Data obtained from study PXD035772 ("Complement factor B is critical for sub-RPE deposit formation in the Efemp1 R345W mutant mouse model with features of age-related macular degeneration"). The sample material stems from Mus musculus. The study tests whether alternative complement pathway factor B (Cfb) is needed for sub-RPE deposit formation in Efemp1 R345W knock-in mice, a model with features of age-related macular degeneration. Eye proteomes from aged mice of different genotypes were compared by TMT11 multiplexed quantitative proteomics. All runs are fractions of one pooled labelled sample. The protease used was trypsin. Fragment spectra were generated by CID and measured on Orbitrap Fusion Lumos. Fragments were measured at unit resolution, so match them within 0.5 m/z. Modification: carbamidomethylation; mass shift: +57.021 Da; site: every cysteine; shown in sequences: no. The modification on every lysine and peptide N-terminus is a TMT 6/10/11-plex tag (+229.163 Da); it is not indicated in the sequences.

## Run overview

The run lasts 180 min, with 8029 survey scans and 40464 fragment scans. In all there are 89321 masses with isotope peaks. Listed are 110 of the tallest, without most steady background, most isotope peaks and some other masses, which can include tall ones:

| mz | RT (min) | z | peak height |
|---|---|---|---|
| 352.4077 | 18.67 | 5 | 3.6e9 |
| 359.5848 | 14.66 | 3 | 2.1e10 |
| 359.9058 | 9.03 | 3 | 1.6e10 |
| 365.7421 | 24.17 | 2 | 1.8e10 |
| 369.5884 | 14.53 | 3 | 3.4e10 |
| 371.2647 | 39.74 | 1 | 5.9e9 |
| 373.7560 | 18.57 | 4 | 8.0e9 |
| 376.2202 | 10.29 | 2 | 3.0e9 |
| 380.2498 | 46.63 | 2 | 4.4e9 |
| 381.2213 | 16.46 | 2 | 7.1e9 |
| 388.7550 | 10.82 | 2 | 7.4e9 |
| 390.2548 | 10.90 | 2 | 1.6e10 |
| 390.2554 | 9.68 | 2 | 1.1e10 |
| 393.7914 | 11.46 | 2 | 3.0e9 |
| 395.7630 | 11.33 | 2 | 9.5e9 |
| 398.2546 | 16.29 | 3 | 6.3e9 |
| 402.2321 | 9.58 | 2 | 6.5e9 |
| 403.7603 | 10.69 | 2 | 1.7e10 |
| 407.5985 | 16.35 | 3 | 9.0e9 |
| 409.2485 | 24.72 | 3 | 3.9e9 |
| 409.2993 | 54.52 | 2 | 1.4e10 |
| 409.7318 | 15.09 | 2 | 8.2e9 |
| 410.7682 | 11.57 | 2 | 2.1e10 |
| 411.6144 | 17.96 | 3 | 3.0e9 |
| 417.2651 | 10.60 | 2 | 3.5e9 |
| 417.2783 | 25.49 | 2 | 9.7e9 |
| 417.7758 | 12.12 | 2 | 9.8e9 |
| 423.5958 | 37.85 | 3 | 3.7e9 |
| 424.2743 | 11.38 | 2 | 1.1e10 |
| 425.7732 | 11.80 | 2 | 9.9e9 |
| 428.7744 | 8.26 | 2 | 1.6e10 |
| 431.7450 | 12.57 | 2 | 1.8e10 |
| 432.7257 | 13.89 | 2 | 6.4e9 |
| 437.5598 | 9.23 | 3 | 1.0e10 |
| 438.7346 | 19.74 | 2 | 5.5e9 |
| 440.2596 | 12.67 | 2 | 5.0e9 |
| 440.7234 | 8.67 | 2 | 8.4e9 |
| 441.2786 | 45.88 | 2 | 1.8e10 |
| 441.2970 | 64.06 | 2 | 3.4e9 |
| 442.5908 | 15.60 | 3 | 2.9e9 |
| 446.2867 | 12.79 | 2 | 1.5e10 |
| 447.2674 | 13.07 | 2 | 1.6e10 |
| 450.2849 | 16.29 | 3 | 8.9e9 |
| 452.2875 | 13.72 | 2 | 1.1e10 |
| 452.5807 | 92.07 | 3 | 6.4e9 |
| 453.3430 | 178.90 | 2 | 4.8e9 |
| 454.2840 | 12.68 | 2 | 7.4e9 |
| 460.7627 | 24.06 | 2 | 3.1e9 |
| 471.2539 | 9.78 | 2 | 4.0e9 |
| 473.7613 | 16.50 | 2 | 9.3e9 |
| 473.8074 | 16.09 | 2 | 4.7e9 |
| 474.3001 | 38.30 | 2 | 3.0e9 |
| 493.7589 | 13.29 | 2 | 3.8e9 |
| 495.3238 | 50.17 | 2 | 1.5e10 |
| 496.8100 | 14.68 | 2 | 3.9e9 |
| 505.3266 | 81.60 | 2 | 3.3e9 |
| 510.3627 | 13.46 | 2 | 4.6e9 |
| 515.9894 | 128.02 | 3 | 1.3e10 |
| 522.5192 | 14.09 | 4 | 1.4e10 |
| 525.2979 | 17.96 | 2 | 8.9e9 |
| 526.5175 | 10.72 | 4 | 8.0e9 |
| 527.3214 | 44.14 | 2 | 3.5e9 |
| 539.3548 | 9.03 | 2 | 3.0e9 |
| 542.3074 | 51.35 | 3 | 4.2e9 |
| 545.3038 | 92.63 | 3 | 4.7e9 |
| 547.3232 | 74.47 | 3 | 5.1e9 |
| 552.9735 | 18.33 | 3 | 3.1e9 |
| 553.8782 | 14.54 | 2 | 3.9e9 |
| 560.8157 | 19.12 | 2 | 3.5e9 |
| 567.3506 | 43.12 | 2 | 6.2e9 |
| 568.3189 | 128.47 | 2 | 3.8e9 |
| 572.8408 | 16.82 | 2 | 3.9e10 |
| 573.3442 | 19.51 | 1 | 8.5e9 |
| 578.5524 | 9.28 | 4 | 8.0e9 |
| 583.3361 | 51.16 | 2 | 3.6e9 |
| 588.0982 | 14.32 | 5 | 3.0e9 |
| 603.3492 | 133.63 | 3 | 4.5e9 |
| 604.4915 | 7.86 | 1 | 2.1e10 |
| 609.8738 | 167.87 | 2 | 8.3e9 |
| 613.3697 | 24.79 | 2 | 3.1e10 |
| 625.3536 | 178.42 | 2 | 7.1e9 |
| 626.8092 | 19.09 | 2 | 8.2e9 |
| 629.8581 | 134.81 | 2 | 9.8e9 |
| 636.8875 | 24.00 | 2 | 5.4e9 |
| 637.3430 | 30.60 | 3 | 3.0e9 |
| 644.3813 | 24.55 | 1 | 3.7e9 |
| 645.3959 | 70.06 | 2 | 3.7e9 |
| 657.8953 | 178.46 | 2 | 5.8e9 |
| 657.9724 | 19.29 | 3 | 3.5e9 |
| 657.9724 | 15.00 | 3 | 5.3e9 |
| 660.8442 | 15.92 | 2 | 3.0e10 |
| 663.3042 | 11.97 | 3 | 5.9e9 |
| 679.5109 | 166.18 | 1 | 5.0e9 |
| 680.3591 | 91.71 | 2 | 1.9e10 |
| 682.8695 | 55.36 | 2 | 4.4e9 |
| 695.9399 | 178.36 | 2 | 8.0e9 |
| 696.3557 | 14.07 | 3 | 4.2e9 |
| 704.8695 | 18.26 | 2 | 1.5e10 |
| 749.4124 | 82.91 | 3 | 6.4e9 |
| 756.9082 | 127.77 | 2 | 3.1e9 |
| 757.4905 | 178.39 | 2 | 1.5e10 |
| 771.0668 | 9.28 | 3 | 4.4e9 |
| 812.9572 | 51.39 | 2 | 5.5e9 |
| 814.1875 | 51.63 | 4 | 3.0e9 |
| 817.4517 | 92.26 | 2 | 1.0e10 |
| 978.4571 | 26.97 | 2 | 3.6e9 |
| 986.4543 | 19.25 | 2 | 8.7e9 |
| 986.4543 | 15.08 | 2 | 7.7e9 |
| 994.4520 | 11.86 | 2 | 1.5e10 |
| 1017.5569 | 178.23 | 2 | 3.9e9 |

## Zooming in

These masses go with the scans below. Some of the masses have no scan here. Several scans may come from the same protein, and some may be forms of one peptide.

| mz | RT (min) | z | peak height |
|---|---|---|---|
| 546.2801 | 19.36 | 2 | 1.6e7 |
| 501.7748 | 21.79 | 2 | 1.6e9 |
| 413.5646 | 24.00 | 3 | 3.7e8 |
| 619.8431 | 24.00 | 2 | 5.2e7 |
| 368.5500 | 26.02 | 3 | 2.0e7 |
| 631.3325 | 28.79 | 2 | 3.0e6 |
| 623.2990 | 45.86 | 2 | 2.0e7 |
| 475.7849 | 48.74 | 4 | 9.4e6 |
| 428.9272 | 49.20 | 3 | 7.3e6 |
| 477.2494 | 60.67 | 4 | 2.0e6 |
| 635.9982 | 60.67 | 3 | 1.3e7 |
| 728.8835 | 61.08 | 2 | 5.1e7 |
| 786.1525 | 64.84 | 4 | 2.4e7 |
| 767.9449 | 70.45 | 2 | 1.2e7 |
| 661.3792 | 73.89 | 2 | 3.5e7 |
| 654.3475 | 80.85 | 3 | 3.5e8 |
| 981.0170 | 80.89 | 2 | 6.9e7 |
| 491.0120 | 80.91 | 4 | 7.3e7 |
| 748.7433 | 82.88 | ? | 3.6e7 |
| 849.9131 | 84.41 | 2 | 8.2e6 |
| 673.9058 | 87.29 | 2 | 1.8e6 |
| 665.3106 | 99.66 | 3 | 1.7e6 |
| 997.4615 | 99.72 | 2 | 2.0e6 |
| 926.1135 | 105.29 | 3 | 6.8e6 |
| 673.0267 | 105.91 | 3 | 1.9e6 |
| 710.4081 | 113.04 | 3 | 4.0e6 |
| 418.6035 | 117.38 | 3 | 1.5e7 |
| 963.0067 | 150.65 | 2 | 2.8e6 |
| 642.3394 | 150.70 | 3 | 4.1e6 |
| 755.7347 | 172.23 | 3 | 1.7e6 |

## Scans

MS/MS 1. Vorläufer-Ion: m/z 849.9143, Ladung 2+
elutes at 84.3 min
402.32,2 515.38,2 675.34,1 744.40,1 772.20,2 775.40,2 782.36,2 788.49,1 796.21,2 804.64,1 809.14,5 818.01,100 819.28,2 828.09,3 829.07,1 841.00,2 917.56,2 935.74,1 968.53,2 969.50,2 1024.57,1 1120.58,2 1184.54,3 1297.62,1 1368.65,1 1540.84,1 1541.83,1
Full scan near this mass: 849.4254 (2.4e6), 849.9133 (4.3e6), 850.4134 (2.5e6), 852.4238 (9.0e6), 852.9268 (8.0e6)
Rank 1: TAICIENSCM[Oxidation]VR
Reliability: fairly high, 90%
Source protein: Periostin (Postn, Q62009)
What each peak is: 1184.54 (y9+), 402.32 (b2+ +TA), 515.38 (b3+ +I), 788.49 (b5+ +CI), 917.56 (b6+ +E), 841.00 (p-H2O++)

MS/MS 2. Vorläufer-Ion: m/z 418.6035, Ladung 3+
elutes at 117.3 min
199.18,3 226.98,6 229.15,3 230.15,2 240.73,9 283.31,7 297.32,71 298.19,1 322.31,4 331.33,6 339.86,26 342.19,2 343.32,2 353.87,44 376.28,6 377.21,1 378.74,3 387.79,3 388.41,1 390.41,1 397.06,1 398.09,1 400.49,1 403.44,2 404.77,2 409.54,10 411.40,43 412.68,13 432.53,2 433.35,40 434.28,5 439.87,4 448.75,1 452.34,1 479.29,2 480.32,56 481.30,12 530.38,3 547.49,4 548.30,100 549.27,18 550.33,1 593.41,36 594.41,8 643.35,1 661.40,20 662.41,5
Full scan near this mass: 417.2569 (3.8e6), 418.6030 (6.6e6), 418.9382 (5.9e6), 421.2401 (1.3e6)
Rank 1: LHLLDGK
Reliability: high, 99%
Source protein: Leucine-rich repeat-containing protein 47 (Lrrc47, Q505F5)
What each peak is: 376.28 (y1+ +K), 433.35 (y2+ +G), 548.30 (y3+ +D), 661.40 (y4+ +L), 331.33 (y4++), 387.79 (y5++ +L), 343.32 (b1+ +L), 480.32 (b2+ +H), 240.73 (b2++), 593.41 (b3+ +L), 297.32 (b3++), 353.87 (b4++ +L), 411.40 (b5++ +D), 439.87 (b6++ +G), 530.38 (y3-H2O+), 322.31 (y4-H2O++), 378.74 (y5-H2O++), 412.68 (p-H2O+++), 377.21 (y1+ 13C), 434.28 (y2+ 13C), 481.30 (b2+ 13C), 549.27 (y3+ 13C), 594.41 (b3+ 13C), 662.41 (y4+ 13C)

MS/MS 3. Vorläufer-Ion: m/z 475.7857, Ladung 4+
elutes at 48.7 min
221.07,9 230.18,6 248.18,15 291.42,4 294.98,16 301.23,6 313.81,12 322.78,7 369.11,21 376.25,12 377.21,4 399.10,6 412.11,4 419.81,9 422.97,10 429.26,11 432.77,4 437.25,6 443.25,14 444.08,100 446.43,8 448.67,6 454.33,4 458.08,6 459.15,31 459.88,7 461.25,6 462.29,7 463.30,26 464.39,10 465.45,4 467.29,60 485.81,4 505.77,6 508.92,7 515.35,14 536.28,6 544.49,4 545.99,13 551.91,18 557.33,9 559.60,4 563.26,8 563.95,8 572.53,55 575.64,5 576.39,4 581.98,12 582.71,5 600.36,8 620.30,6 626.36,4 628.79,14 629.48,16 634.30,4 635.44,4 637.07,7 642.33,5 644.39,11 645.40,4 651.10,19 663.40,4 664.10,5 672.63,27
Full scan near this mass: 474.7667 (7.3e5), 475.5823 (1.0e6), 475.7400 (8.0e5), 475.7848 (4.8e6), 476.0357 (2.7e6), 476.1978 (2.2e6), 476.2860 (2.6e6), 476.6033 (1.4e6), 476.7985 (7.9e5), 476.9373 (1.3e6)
Rank 1: no reliable match

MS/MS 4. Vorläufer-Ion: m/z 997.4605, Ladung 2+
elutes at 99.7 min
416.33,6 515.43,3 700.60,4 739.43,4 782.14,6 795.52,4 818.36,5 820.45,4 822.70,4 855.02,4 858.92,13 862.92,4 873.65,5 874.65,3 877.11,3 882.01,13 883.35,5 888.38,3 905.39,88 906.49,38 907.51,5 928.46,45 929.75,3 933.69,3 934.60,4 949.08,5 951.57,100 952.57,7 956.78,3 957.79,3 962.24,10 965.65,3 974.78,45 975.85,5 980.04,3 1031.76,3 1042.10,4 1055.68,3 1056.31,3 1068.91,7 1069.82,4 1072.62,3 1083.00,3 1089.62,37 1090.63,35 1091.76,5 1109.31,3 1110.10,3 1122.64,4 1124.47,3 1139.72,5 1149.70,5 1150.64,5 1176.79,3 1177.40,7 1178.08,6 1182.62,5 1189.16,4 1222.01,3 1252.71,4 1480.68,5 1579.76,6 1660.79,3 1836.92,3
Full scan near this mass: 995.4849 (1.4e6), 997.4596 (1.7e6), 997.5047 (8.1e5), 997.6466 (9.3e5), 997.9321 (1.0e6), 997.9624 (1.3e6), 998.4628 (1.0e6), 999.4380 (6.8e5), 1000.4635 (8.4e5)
Rank 1: ADVTQETDPLCAECR
Reliability: fairly high, 90%
Source protein: Pseudouridylate synthase RPUSD2 (Rpusd2, Q149F1)
What each peak is: 905.39 (y7+), 416.33 (b2+ +AD), 515.43 (b3+ +V), 873.65 (b6+ +TQE), 974.78 (b7+ +T), 1089.62 (b8+ +D), 888.38 (y7-NH3+), 1072.62 (b8-NH3+), 874.65 (b6+ 13C), 906.49 (y7+ 13C), 975.85 (b7+ 13C)

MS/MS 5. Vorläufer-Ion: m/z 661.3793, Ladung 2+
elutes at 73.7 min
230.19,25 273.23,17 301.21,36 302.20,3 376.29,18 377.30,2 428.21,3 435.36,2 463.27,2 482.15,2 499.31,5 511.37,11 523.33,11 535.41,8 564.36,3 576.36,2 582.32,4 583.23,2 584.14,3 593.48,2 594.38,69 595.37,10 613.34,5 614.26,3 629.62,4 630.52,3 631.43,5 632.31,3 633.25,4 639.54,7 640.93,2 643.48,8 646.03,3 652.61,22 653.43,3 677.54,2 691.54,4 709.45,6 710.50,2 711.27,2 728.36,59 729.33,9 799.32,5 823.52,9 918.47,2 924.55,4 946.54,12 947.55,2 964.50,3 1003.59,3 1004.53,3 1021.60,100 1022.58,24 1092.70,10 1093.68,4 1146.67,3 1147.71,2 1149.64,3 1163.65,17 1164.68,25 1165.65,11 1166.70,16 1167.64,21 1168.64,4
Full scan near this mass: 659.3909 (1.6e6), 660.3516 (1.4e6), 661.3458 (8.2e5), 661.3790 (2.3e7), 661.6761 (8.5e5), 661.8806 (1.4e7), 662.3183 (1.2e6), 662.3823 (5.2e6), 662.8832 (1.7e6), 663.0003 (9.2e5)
Rank 1: APTNDAFK
Reliability: high, 99%
Source protein: Periostin (Postn, Q62009)
What each peak is: 376.29 (y1+ +K), 523.33 (y2+ +F), 594.38 (y3+ +A), 709.45 (y4+ +D), 823.52 (y5+ +N), 924.55 (y6+ +T), 1021.60 (y7+ +P), 511.37 (y7++), 301.21 (b1+ +A), 499.31 (b3+ +PT), 613.34 (b4+ +N), 728.36 (b5+ +D), 799.32 (b6+ +A), 946.54 (b7+ +F), 576.36 (y3-H2O+), 691.54 (y4-H2O+), 1003.59 (y7-H2O+), 1004.53 (y7-NH3+), 273.23 (a1+), 652.61 (p-H2O++), 377.30 (y1+ 13C), 729.33 (b5+ 13C), 947.55 (b7+ 13C), 1022.58 (y7+ 13C)

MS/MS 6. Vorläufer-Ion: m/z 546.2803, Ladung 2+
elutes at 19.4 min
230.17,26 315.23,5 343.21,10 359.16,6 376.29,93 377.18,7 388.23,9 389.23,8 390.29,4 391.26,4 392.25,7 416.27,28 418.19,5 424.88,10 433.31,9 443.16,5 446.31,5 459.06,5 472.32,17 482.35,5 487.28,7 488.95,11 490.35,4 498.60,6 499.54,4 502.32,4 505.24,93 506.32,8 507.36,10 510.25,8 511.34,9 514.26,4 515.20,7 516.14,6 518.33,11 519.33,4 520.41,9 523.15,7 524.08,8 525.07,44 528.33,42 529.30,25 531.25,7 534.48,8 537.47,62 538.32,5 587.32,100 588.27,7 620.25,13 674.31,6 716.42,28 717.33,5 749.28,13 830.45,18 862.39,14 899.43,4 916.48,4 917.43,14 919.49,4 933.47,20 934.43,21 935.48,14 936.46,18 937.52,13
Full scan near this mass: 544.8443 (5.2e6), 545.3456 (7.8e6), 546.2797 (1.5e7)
Rank 1: LEDENSR
Reliability: high, 99%
Source protein: TATA element modulatory factor (Tmf1, B9EKI3)
What each peak is: 376.29 (y3+ +NSR), 505.24 (y4+ +E), 620.25 (y5+ +D), 749.28 (y6+ +E), 343.21 (b1+ +L), 472.32 (b2+ +E), 587.32 (b3+ +D), 716.42 (b4+ +E), 830.45 (b5+ +N), 917.43 (b6+ +S), 359.16 (y3-NH3+), 487.28 (y4-H2O+), 899.43 (b6-H2O+), 315.23 (a1+), 537.47 (p-H2O++), 377.18 (y3+ 13C), 506.32 (y4+ 13C), 588.27 (b3+ 13C), 717.33 (b4+ 13C)

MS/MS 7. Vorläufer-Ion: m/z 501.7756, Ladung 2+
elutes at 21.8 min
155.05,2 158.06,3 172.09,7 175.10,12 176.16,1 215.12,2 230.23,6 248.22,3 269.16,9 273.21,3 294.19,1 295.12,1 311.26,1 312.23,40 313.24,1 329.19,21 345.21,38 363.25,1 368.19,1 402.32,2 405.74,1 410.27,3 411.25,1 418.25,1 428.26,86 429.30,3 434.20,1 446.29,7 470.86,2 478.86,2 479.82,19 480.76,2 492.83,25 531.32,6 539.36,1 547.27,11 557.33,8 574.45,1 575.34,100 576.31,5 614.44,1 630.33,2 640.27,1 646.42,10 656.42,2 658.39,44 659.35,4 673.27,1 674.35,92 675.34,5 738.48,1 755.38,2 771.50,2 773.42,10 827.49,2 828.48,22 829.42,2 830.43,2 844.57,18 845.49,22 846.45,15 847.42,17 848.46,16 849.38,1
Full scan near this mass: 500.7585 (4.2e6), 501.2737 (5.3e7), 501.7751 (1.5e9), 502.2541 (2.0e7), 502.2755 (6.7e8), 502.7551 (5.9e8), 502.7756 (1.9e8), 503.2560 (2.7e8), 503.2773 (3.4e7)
Rank 1: DTEVPGR
Reliability: high, 99%
Source protein: Rod outer segment membrane protein 1 (Rom1, P32958)
What each peak is: 175.10 (y1+ +R), 329.19 (y3+ +PG), 428.26 (y4+ +V), 658.39 (y6+ +TE), 345.21 (b1+ +D), 446.29 (b2+ +T), 575.34 (b3+ +E), 674.35 (b4+ +V), 771.50 (b5+ +P), 828.48 (b6+ +G), 158.06 (y1-NH3+), 312.23 (y3-NH3+), 410.27 (y4-H2O+), 656.42 (b4-H2O+), 547.27 (a3+), 646.42 (a4+), 492.83 (p-H2O++), 429.30 (y4+ 13C), 576.31 (b3+ 13C), 659.35 (y6+ 13C), 675.34 (b4+ 13C), 829.42 (b6+ 13C)

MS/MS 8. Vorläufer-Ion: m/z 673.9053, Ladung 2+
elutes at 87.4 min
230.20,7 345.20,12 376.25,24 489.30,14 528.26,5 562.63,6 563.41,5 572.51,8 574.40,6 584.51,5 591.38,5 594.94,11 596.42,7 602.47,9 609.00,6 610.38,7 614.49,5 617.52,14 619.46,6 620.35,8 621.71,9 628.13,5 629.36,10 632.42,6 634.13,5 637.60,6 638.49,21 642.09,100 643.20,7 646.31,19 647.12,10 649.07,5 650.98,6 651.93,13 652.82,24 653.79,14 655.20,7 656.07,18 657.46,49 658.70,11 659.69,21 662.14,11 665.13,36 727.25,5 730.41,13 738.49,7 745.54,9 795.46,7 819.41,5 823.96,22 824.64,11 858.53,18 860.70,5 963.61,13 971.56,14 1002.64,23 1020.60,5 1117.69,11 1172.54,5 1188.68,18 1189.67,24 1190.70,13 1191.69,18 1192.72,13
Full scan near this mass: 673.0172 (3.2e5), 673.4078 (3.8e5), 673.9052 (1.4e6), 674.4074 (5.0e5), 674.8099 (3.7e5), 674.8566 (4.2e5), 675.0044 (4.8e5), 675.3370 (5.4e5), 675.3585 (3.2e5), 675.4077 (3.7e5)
Rank 1: DGSLQQLK
Reliability: fairly high, 85%
Alternative assignments: another sequence or form, very low, 15%
Source protein: Ras and Rab interactor 3 (Rin3, P59729)
What each peak is: 376.25 (y1+ +K), 617.52 (y3+ +QL), 745.54 (y4+ +Q), 858.53 (y5+ +L), 1002.64 (y7+ +GS), 345.20 (b1+ +D), 602.47 (b4+ +GSL), 730.41 (b5+ +Q), 971.56 (b7+ +QL), 574.40 (a4+), 489.30 (b3+ or y2+), 665.13 (p-H2O++)

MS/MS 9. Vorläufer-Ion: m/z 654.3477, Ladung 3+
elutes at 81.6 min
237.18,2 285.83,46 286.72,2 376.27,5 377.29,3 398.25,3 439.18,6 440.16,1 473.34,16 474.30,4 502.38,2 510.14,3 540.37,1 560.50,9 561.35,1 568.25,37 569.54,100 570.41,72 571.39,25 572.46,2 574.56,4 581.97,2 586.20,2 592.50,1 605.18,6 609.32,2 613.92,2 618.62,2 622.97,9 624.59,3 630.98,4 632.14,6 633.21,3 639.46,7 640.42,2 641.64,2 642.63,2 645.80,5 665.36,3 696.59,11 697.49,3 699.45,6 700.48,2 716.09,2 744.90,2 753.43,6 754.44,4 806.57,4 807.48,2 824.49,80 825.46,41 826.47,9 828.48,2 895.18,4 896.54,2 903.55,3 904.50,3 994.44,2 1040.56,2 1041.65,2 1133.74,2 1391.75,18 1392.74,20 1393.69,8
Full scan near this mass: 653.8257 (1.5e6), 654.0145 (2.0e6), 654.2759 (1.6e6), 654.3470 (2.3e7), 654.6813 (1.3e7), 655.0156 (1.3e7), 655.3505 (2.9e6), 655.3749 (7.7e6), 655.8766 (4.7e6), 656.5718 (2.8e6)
Rank 1: PAPEEAPPDEEPPK
Reliability: high, 99%
Source protein: Rod outer segment membrane protein 1 (Rom1, P32958)
What each peak is: 376.27 (y1+ +K), 473.34 (y2+ +P), 237.18 (y2++), 570.41 (y3+ +P), 285.83 (y3++), 699.45 (y4+ +E), 828.48 (y5+ +E), 1040.56 (y7+ +PD), 569.54 (y8++ +P), 398.25 (b2+ +PA), 753.43 (b5+ +PEE), 824.49 (b6+ +A), 1391.75 (b11+), 696.59 (b11++), 560.50 (y8-H2O++), 903.55 (b7-H2O+), 622.97 (b10-H2O++), 474.30 (y2+ 13C), 571.39 (y3+ 13C), 700.48 (y4+ 13C), 754.44 (b5+ 13C), 825.46 (b6+ 13C), 1041.65 (y7+ 13C), 1392.74 (b11+ 13C)

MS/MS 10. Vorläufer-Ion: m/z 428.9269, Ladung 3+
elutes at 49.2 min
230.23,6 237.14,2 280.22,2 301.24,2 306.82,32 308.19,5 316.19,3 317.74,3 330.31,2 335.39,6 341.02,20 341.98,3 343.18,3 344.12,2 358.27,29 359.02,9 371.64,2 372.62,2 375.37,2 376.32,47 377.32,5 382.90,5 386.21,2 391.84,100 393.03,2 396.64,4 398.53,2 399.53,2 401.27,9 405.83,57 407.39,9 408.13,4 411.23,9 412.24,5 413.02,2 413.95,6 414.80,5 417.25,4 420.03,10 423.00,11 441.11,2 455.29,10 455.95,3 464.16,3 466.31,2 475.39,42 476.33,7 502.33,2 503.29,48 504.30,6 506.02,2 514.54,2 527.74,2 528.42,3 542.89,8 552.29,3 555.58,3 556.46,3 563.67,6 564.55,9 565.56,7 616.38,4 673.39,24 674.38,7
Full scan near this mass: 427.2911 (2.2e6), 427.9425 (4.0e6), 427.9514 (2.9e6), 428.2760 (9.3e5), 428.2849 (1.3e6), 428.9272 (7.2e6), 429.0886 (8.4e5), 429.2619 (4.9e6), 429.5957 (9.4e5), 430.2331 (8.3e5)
Rank 1: TGDLGHVK
Reliability: high, 98%
Source protein: Trafficking protein particle complex subunit 9 (Trappc9, Q3U0M1)
What each peak is: 376.32 (y1+ +K), 475.39 (y2+ +V), 306.82 (y3++ +H), 391.84 (y5++ +LG), 503.29 (b3+ +TGD), 616.38 (b4+ +L), 673.39 (b5+ +G), 405.83 (b6++ +H), 455.29 (b7++ +V), 358.27 (y1-H2O+), 423.00 (p-H2O+++), 377.32 (y1+ 13C), 476.33 (y2+ 13C), 504.30 (b3+ 13C), 674.38 (b5+ 13C)

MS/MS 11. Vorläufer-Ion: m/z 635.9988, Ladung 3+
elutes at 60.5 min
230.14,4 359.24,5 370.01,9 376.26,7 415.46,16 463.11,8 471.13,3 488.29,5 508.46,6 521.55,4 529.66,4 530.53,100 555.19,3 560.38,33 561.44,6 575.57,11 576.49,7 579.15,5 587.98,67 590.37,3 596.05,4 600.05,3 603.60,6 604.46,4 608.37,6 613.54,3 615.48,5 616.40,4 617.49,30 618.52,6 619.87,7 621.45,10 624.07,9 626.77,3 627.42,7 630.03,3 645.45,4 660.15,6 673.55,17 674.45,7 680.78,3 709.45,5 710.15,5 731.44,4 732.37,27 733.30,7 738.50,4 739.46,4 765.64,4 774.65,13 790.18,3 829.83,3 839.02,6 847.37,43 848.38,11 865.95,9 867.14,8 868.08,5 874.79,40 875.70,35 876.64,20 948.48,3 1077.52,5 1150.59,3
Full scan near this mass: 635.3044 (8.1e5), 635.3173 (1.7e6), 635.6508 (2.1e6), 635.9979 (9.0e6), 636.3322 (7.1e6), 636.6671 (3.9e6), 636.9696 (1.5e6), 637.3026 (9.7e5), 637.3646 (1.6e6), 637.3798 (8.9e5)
Rank 1: EEEDDTERLPSK
Reliability: high, 99%
Source protein: Protein canopy homolog 4 (Cnpy4, Q8BQ47)
What each peak is: 376.26 (y1+ +K), 560.38 (y3+ +PS), 673.55 (y4+ +L), 415.46 (y5++ +R), 530.53 (y7++ +TE), 587.98 (y8++ +D), 645.45 (y9++ +D), 774.65 (y11++ +EE), 488.29 (b2+ +EE), 732.37 (b4+ +ED), 847.37 (b5+ +D), 948.48 (b6+ +T), 1077.52 (b7+ +E), 617.49 (b8++ +R), 561.44 (y3+ 13C), 674.45 (y4+ 13C), 733.30 (b4+ 13C), 848.38 (b5+ 13C)

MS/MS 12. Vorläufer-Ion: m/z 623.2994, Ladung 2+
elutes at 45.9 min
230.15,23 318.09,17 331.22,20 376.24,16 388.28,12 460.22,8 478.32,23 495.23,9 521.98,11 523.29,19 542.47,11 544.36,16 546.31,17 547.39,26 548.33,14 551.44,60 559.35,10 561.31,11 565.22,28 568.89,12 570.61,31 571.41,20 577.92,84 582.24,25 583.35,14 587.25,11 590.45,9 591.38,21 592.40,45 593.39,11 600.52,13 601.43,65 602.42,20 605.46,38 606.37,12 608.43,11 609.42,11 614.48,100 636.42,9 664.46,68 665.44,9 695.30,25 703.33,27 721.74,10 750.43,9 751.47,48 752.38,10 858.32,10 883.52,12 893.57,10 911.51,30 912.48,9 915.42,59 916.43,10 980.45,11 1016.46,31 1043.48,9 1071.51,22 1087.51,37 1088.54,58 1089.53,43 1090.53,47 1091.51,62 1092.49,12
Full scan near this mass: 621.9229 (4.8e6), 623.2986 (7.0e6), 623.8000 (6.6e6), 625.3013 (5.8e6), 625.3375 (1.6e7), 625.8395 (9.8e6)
Rank 1: TGYLSCCR
Reliability: high, 99%
Source protein: Guanine nucleotide-binding protein G(I)/G(S)/G(T) subunit beta-2 (Gnb2, P62880) (or a close relative)
What each peak is: 495.23 (y3+ +CCR), 582.24 (y4+ +S), 695.30 (y5+ +L), 858.32 (y6+ +Y), 915.42 (y7+ +G), 331.22 (b1+ +T), 388.28 (b2+ +G), 551.44 (b3+ +Y), 664.46 (b4+ +L), 751.47 (b5+ +S), 911.51 (b6+ +C), 1071.51 (b7+ +C), 565.22 (y4-NH3+), 893.57 (b6-H2O+), 523.29 (a3+), 636.42 (a4+), 883.52 (a6+), 1043.48 (a7+), 614.48 (p-H2O++), 665.44 (b4+ 13C), 752.38 (b5+ 13C), 912.48 (b6+ 13C), 916.43 (y7+ 13C)

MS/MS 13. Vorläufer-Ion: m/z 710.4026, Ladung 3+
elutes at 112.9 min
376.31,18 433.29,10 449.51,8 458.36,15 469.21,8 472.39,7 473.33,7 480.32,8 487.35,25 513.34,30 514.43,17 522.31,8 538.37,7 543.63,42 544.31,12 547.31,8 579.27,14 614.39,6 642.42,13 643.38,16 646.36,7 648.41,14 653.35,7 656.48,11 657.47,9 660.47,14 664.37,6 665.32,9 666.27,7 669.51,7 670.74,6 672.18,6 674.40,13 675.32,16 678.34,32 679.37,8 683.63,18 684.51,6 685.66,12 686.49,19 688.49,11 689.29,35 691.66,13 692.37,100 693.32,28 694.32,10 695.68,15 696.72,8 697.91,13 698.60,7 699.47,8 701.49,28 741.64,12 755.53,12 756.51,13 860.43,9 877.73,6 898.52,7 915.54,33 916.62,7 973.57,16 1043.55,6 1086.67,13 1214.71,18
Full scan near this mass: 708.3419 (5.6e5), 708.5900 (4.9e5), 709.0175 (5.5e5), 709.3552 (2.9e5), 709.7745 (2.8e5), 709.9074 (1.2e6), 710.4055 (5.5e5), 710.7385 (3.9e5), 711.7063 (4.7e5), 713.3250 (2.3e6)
Rank 1: TNQSAELIQPVATNGK
Reliability: high, 99%
Source protein: Leucyl-cystinyl aminopeptidase (Lnpep, Q8C129)
What each peak is: 376.31 (y1+ +K), 433.29 (y2+ +G), 547.31 (y3+ +N), 648.41 (y4+ +T), 915.54 (y7+ +PVA), 458.36 (y7++), 1043.55 (y8+ +Q), 522.31 (y8++), 660.47 (b4+), 860.43 (b6+ +AE), 973.57 (b7+ +L), 1086.67 (b8+ +I), 543.63 (b8++), 1214.71 (b9+ +Q), 656.48 (b10++ +P), 741.64 (b12++ +VA), 877.73 (b15++ +TNG), 701.49 (y5-H2O+), 898.52 (y7-NH3+), 513.34 (y8-H2O++), 642.42 (b4-H2O+), 643.38 (b4-NH3+), 916.62 (y7+ 13C)

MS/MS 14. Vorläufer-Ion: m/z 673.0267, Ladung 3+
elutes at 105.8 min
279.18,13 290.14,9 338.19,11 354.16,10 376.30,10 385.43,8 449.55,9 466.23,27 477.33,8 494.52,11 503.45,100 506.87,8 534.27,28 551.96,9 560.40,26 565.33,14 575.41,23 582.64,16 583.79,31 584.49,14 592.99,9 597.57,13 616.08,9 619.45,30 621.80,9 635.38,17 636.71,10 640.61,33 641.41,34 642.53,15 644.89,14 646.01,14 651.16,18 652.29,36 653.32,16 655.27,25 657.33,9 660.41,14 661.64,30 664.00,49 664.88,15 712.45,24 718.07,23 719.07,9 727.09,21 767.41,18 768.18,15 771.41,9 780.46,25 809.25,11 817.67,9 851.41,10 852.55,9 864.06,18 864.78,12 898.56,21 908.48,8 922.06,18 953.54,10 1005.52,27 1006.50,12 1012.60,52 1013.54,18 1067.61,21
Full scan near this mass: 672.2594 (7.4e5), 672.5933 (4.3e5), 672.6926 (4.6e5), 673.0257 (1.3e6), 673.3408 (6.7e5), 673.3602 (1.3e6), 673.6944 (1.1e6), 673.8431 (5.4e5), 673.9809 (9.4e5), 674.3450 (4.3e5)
Rank 1: LQIQGENPGAQSVQYR
Reliability: high, 99%
Source protein: Putative mitochondrial transporter UCP3 (Ucp3, P56501)
What each peak is: 338.19 (y2+ +YR), 466.23 (y3+ +Q), 565.33 (y4+ +V), 652.29 (y5+ +S), 780.46 (y6+ +Q), 851.41 (y7+ +A), 908.48 (y8+ +G), 1005.52 (y9+ +P), 503.45 (y9++), 560.40 (y10++ +N), 584.49 (b3+ +LQI), 712.45 (b4+ +Q), 898.56 (b6+ +GE), 1012.60 (b7+ +N), 583.79 (b9++ +PG), 619.45 (b10++ +A), 727.09 (b12++ +QS), 922.06 (b15++ +VQY), 1006.50 (y9+ 13C), 1013.54 (b7+ 13C)

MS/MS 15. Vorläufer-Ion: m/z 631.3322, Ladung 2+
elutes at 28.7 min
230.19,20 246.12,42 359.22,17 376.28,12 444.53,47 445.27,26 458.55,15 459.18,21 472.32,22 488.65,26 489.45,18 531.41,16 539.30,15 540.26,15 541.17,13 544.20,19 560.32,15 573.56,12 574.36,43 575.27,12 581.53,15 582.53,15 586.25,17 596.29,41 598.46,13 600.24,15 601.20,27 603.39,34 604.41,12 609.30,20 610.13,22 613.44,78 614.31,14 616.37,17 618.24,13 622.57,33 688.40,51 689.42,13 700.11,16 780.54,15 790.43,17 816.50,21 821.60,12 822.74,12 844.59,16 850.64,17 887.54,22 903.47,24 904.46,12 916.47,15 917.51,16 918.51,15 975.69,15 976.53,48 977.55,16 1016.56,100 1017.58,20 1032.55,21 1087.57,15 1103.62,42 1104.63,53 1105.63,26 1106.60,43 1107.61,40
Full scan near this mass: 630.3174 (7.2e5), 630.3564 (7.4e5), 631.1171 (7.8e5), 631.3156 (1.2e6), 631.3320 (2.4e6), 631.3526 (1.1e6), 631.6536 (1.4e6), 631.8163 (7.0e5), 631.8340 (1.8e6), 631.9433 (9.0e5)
Rank 1: ELSEQAEAR
Reliability: high, 99%
Source protein: Syntaxin-11 (Stx11, Q9D3G5)
What each peak is: 246.12 (y2+ +AR), 574.36 (y5+ +QAE), 790.43 (y7+ +SE), 903.47 (y8+ +L), 359.22 (b1+ +E), 472.32 (b2+ +L), 688.40 (b4+ +SE), 816.50 (b5+ +Q), 887.54 (b6+ +A), 1016.56 (b7+ +E), 1087.57 (b8+ +A), 531.41 (a3+), 622.57 (p-H2O++), 575.27 (y5+ 13C), 689.42 (b4+ 13C), 904.46 (y8+ 13C), 1017.58 (b7+ 13C)

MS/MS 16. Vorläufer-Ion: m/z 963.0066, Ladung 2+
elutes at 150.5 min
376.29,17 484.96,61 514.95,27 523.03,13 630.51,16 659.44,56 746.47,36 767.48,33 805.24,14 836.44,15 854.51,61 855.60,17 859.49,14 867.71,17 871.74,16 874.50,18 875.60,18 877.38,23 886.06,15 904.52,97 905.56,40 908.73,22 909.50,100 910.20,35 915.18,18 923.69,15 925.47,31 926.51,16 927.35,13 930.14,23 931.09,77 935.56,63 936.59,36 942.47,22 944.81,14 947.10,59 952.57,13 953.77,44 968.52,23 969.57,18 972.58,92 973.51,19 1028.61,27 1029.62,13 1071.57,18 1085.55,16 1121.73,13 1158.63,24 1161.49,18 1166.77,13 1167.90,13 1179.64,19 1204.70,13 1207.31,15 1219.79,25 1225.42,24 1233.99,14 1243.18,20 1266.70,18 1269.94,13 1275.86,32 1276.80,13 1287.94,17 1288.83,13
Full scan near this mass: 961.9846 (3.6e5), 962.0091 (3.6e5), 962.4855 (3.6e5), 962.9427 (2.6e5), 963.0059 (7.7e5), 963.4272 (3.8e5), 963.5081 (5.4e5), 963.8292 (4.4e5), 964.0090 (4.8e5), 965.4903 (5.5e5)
Rank 1: FNFESVPESPGEK
Reliability: high, 99%
Source protein: Trafficking protein particle complex subunit 9 (Trappc9, Q3U0M1)
What each peak is: 376.29 (y1+ +K), 659.44 (y4+ +PGE), 746.47 (y5+ +S), 972.58 (y7+ +PE), 1071.57 (y8+ +V), 1158.63 (y9+ +S), 767.48 (b4+), 854.51 (b5+ +S), 1179.64 (b8+ +VPE), 1266.70 (b9+ +S), 836.44 (b5-H2O+), 935.56 (b6-H2O+), 953.77 (p-H2O++), 855.60 (b5+ 13C), 936.59 (b6-H2O+ 13C), 973.51 (y7+ 13C)

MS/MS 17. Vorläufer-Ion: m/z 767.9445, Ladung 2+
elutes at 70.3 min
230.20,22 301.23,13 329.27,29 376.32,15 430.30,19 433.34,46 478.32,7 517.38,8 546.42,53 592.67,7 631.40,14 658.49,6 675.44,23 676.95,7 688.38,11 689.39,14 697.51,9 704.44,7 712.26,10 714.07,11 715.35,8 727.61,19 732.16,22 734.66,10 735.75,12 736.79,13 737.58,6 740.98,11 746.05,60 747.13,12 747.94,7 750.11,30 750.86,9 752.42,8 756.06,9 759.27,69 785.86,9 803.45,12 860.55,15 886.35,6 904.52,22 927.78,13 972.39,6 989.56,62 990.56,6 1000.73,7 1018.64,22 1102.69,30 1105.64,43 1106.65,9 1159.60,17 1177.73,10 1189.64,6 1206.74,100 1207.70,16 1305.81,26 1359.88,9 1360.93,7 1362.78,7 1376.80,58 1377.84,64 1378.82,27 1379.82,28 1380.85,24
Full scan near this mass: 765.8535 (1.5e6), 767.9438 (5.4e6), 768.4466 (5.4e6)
Rank 1: VTSNTQELGK
Reliability: high, 99%
Source protein: Serrate RNA effector molecule homolog (Srrt, Q99MR6)
What each peak is: 376.32 (y1+ +K), 433.34 (y2+ +G), 546.42 (y3+ +L), 675.44 (y4+ +E), 803.45 (y5+ +Q), 904.52 (y6+ +T), 1018.64 (y7+ +N), 1105.64 (y8+ +S), 1206.74 (y9+ +T), 329.27 (b1+ +V), 430.30 (b2+ +T), 517.38 (b3+ +S), 631.40 (b4+ +N), 860.55 (b6+ +TQ), 989.56 (b7+ +E), 1102.69 (b8+ +L), 1159.60 (b9+ +G), 658.49 (y4-NH3+), 1000.73 (y7-H2O+), 1189.64 (y9-NH3+), 715.35 (b5-NH3+), 972.39 (b7-NH3+), 301.23 (a1+), 704.44 (a5+), 759.27 (p-H2O++), 990.56 (b7+ 13C), 1106.65 (y8+ 13C), 1207.70 (y9+ 13C)

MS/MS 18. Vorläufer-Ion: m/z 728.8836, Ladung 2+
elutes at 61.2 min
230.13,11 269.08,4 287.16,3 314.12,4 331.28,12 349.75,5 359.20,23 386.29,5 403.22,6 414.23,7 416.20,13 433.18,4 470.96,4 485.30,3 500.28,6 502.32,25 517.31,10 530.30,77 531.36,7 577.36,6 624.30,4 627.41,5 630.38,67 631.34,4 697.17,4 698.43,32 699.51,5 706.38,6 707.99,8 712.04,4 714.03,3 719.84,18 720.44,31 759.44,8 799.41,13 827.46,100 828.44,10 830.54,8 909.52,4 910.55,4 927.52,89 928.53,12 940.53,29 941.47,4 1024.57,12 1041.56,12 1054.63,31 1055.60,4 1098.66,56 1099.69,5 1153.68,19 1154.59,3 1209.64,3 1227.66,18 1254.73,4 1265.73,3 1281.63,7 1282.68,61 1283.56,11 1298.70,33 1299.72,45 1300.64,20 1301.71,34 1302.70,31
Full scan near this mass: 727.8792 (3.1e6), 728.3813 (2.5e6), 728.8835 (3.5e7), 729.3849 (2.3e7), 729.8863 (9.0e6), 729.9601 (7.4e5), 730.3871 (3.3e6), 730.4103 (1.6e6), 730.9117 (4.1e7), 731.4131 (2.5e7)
Rank 1: EGNPAEINVER
Reliability: high, 99%
Source protein: Serrate RNA effector molecule homolog (Srrt, Q99MR6)
What each peak is: 403.22 (y3+ +VER), 517.31 (y4+ +N), 630.38 (y5+ +I), 759.44 (y6+ +E), 830.54 (y7+ +A), 927.52 (y8+ +P), 1041.56 (y9+ +N), 1098.66 (y10+ +G), 359.20 (b1+ +E), 416.20 (b2+ +G), 530.30 (b3+ +N), 627.41 (b4+ +P), 698.43 (b5+ +A), 827.46 (b6+ +E), 940.53 (b7+ +I), 1054.63 (b8+ +N), 1153.68 (b9+ +V), 1282.68 (b10+ +E), 287.16 (y2-NH3+), 386.29 (y3-NH3+), 500.28 (y4-NH3+), 909.52 (y8-H2O+), 1024.57 (y9-NH3+), 1265.73 (b10-NH3+), 331.28 (a1+), 502.32 (a3+), 799.41 (a6+), 1254.73 (a10+), 719.84 (p-H2O++), 531.36 (b3+ 13C), 631.34 (y5+ 13C), 699.51 (b5+ 13C), 828.44 (b6+ 13C), 928.53 (y8+ 13C), 941.47 (b7+ 13C), 1055.60 (b8+ 13C), 1099.69 (y10+ 13C), 1154.59 (b9+ 13C), 1283.56 (b10+ 13C)

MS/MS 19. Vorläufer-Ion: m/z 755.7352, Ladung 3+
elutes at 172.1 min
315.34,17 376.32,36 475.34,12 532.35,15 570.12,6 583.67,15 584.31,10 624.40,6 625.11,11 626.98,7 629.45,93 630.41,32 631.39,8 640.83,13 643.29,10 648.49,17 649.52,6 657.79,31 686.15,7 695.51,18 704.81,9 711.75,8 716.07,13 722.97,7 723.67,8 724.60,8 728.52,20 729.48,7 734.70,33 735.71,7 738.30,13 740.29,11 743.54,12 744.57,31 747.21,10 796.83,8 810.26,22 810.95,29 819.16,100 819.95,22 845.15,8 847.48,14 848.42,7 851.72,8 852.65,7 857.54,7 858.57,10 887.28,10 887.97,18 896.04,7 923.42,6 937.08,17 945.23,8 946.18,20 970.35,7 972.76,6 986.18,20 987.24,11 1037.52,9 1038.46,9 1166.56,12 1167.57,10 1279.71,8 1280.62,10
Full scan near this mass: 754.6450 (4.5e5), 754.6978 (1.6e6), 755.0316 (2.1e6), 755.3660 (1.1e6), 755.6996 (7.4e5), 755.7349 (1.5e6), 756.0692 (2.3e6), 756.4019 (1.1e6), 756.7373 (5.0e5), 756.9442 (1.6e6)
Rank 1: GFNEGLW[Trp->Kynurenin]EIENNPGVK
Reliability: fairly high, 85%
Alternative assignments: another sequence or form, very low, 15%
Source protein: Hepatoma-derived growth factor-related protein 3 (Hdgfl3, Q9JMG7)
What each peak is: 376.32 (y1+ +K), 475.34 (y2+ +V), 532.35 (y3+ +G), 629.45 (y4+ +P), 315.34 (y4++), 743.54 (y5+ +N), 857.54 (y6+ +N), 847.48 (b6+), 1037.52 (b7+ +W[Trp->Kynurenin]), 1166.56 (b8+ +E), 583.67 (b8++), 1279.71 (b9+ +I), 640.83 (b9++), 704.81 (b10++ +E), 819.16 (b12++ +NN), 896.04 (b14++ +PG), 858.57 (b13-H2O++), 630.41 (y4+ 13C), 848.42 (b6+ 13C), 1167.57 (b8+ 13C)

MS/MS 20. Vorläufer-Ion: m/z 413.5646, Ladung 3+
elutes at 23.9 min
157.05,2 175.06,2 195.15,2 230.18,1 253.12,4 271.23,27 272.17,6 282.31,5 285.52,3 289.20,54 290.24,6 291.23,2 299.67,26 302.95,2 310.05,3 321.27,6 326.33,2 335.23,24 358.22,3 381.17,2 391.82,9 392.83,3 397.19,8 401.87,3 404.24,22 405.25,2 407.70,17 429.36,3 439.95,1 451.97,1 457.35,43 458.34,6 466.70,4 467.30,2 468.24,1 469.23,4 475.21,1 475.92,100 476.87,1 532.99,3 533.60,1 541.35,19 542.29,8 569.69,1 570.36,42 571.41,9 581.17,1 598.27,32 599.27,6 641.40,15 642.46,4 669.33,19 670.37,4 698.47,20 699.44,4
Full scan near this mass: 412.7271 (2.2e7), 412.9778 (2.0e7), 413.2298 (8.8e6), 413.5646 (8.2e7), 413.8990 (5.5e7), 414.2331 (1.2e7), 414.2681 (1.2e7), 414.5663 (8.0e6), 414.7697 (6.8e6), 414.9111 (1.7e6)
Rank 1: AGVLAGHDNR
Reliability: high, 99%
Source protein: Guanine nucleotide-binding protein G(I)/G(S)/G(T) subunit beta-2 (Gnb2, P62880) (or a close relative)
What each peak is: 289.20 (y2+ +NR), 404.24 (y3+ +D), 541.35 (y4+ +H), 598.27 (y5+ +G), 299.67 (y5++), 669.33 (y6+ +A), 335.23 (y6++), 391.82 (y7++ +L), 358.22 (b2+ +AG), 457.35 (b3+ +V), 570.36 (b4+ +L), 641.40 (b5+ +A), 321.27 (b5++), 698.47 (b6+ +G), 475.92 (b8++ +HD), 532.99 (b9++ +N), 429.36 (a3+), 271.23 (y2-H2O+ or y4++), 407.70 (p-H2O+++), 405.25 (y3+ 13C), 458.34 (b3+ 13C), 542.29 (y4+ 13C), 571.41 (b4+ 13C), 599.27 (y5+ 13C), 642.46 (b5+ 13C), 670.37 (y6+ 13C), 699.44 (b6+ 13C)

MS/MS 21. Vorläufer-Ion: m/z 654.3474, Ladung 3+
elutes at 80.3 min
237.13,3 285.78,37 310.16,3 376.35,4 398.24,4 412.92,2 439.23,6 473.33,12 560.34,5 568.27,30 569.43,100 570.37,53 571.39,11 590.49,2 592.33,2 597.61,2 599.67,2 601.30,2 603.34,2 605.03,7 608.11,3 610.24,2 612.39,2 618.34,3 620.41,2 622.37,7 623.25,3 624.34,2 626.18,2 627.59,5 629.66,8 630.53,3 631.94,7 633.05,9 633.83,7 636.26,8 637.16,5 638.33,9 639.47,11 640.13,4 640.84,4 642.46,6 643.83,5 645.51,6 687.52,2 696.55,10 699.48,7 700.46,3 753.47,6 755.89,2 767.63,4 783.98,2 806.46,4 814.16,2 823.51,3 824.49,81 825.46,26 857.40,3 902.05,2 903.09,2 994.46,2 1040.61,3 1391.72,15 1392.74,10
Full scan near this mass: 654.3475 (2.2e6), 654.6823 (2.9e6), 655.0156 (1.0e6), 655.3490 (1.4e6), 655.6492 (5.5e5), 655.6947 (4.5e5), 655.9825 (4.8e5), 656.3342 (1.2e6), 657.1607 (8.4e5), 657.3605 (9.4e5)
Same precursor as scan 9. Recurring here: scan 9's b11++, y1+, y2+, y2++, y3++, y4+, y7+ and y8++.
Rank 1: PAPEEAPPDEEPPK
Reliability: high, 99%
Source protein: Rod outer segment membrane protein 1 (Rom1, P32958)
What each peak is: 376.35 (y1+ +K), 473.33 (y2+ +P), 237.13 (y2++), 285.78 (y3++ +P), 699.48 (y4+ +E), 1040.61 (y7+ +PDE), 569.43 (y8++ +P), 605.03 (y9++ +A), 398.24 (b2+ +PA), 753.47 (b5+ +PEE), 824.49 (b6+ +A), 631.94 (b10++), 1391.72 (b11+ +E), 696.55 (b11++), 560.34 (y8-H2O++), 806.46 (b6-H2O+), 700.46 (y4+ 13C), 825.46 (b6+ 13C), 1392.74 (b11+ 13C)

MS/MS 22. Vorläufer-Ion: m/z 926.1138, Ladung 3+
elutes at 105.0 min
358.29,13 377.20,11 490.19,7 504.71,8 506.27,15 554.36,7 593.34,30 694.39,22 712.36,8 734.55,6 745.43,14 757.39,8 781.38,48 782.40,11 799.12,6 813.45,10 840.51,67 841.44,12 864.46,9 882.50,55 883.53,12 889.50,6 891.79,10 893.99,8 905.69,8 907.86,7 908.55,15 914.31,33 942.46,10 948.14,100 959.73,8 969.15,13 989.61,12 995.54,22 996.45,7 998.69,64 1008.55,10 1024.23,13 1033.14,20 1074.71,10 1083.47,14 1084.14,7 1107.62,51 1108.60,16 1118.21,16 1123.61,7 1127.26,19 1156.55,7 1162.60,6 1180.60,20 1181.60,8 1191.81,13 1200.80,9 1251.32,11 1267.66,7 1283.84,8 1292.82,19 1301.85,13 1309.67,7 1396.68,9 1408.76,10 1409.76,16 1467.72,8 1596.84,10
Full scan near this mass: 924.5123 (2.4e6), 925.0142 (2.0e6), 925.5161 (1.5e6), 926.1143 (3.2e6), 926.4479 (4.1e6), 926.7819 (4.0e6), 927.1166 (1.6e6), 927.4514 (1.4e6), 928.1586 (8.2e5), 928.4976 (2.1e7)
Rank 1: QPEQQPAVCEAEGQLTSTSETTR
Reliability: high, 99%
Source protein: STE20-like serine/threonine-protein kinase (Slk, O54988)
What each peak is: 377.20 (y3+ +TTR), 506.27 (y4+ +E), 593.34 (y5+ +S), 694.39 (y6+ +T), 781.38 (y7+ +S), 882.50 (y8+ +T), 995.54 (y9+ +L), 1123.61 (y10+ +Q), 1180.60 (y11+ +G), 1309.67 (y12+ +E), 969.15 (y18++), 358.29 (b1+ +Q), 712.36 (b4+ +PEQ), 840.51 (b5+ +Q), 1008.55 (b7+ +PA), 1107.62 (b8+ +V), 554.36 (b8++), 1267.66 (b9+ +C), 1396.68 (b10+ +E), 1467.72 (b11+ +A), 734.55 (b11++), 1596.84 (b12+ +E), 799.12 (b12++), 891.79 (b14++ +GQ), 948.14 (b15++ +L), 998.69 (b16++ +T), 1200.80 (b20++), 1251.32 (b21++ +T), 1301.85 (b22++ +T), 864.46 (y8-H2O+), 1162.60 (y11-H2O+), 1024.23 (y19-H2O++), 989.61 (b16-H2O++), 1083.47 (b18-H2O++), 1127.26 (b19-H2O++), 1191.81 (b20-H2O++), 1292.82 (b22-H2O++), 1033.14 (y19++ or b17-H2O++), 782.40 (y7+ 13C), 841.44 (b5+ 13C), 883.53 (y8+ 13C), 996.45 (y9+ 13C), 1108.60 (b8+ 13C), 1181.60 (y11+ 13C)

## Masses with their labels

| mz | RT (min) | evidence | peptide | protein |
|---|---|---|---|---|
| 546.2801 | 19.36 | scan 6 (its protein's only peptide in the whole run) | LEDENSR | Tmf1 (rests on one peptide) |
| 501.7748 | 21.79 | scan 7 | DTEVPGR | Rom1 |
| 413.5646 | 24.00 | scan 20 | AGVLAGHDNR | Gnb2 (or a close relative) |
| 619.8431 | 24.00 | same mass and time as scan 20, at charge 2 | AGVLAGHDNR | Gnb2 (or a close relative) |
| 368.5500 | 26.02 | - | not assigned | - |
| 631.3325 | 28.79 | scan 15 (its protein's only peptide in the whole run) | ELSEQAEAR | Stx11 (rests on one peptide) |
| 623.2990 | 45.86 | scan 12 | TGYLSCCR | Gnb2 (or a close relative) |
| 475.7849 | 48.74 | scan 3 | not assigned | - |
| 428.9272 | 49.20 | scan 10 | TGDLGHVK | Trappc9 |
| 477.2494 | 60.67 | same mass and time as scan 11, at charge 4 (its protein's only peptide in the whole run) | EEEDDTERLPSK | Cnpy4 (rests on one peptide) |
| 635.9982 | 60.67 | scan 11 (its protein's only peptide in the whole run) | EEEDDTERLPSK | Cnpy4 (rests on one peptide) |
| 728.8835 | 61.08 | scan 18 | EGNPAEINVER | Srrt |
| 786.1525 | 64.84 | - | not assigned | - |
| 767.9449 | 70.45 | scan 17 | VTSNTQELGK | Srrt |
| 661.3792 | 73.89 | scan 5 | APTNDAFK | Postn |
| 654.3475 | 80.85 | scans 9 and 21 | PAPEEAPPDEEPPK | Rom1 |
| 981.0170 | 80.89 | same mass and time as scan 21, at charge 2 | PAPEEAPPDEEPPK | Rom1 |
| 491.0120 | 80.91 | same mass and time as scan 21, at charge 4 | PAPEEAPPDEEPPK | Rom1 |
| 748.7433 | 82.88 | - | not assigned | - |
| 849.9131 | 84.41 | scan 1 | TAICIENSCM[Oxidation]VR | Postn |
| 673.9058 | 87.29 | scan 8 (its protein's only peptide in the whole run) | DGSLQQLK | Rin3 (rests on one peptide) |
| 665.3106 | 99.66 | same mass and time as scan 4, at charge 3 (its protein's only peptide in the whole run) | ADVTQETDPLCAECR | Rpusd2 (rests on one peptide) |
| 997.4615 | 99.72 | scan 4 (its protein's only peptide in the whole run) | ADVTQETDPLCAECR | Rpusd2 (rests on one peptide) |
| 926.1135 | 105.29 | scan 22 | QPEQQPAVCEAEGQLTSTSETTR | Slk |
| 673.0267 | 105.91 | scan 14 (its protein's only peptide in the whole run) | LQIQGENPGAQSVQYR | Ucp3 (rests on one peptide) |
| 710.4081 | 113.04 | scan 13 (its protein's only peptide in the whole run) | TNQSAELIQPVATNGK | Lnpep (rests on one peptide) |
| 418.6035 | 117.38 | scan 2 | LHLLDGK | Lrrc47 |
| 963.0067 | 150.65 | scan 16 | FNFESVPESPGEK | Trappc9 |
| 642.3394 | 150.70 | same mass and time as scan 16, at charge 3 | FNFESVPESPGEK | Trappc9 |
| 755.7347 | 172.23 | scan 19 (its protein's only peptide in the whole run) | GFNEGLW[Trp->Kynurenin]EIENNPGVK | Hdgfl3 (rests on one peptide) |

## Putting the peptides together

- Scans 1 and 5: 2 peptides of Periostin (Postn, Q62009). These scans cover residues 466-477 and 537-544 of its 838 residues.
- Scans 7, 9 and 21: 2 peptides of Rod outer segment membrane protein 1 (Rom1, P32958). These scans cover residues 146-152 and 332-345 of its 351 residues.
- Scans 10 and 16: 2 peptides of Trafficking protein particle complex subunit 9 (Trappc9, Q3U0M1). These scans cover residues 845-852 and 945-957 of its 1148 residues.
- Scans 12 and 20: 2 peptides of Guanine nucleotide-binding protein G(I)/G(S)/G(T) subunit beta-2 (Gnb2, P62880). These scans cover residues 143-150 and 305-314 of its 340 residues. Each could also come from a close relative.
- Scans 17 and 18: 2 peptides of Serrate RNA effector molecule homolog (Srrt, Q99MR6). These scans cover residues 590-600 and 700-709 of its 875 residues.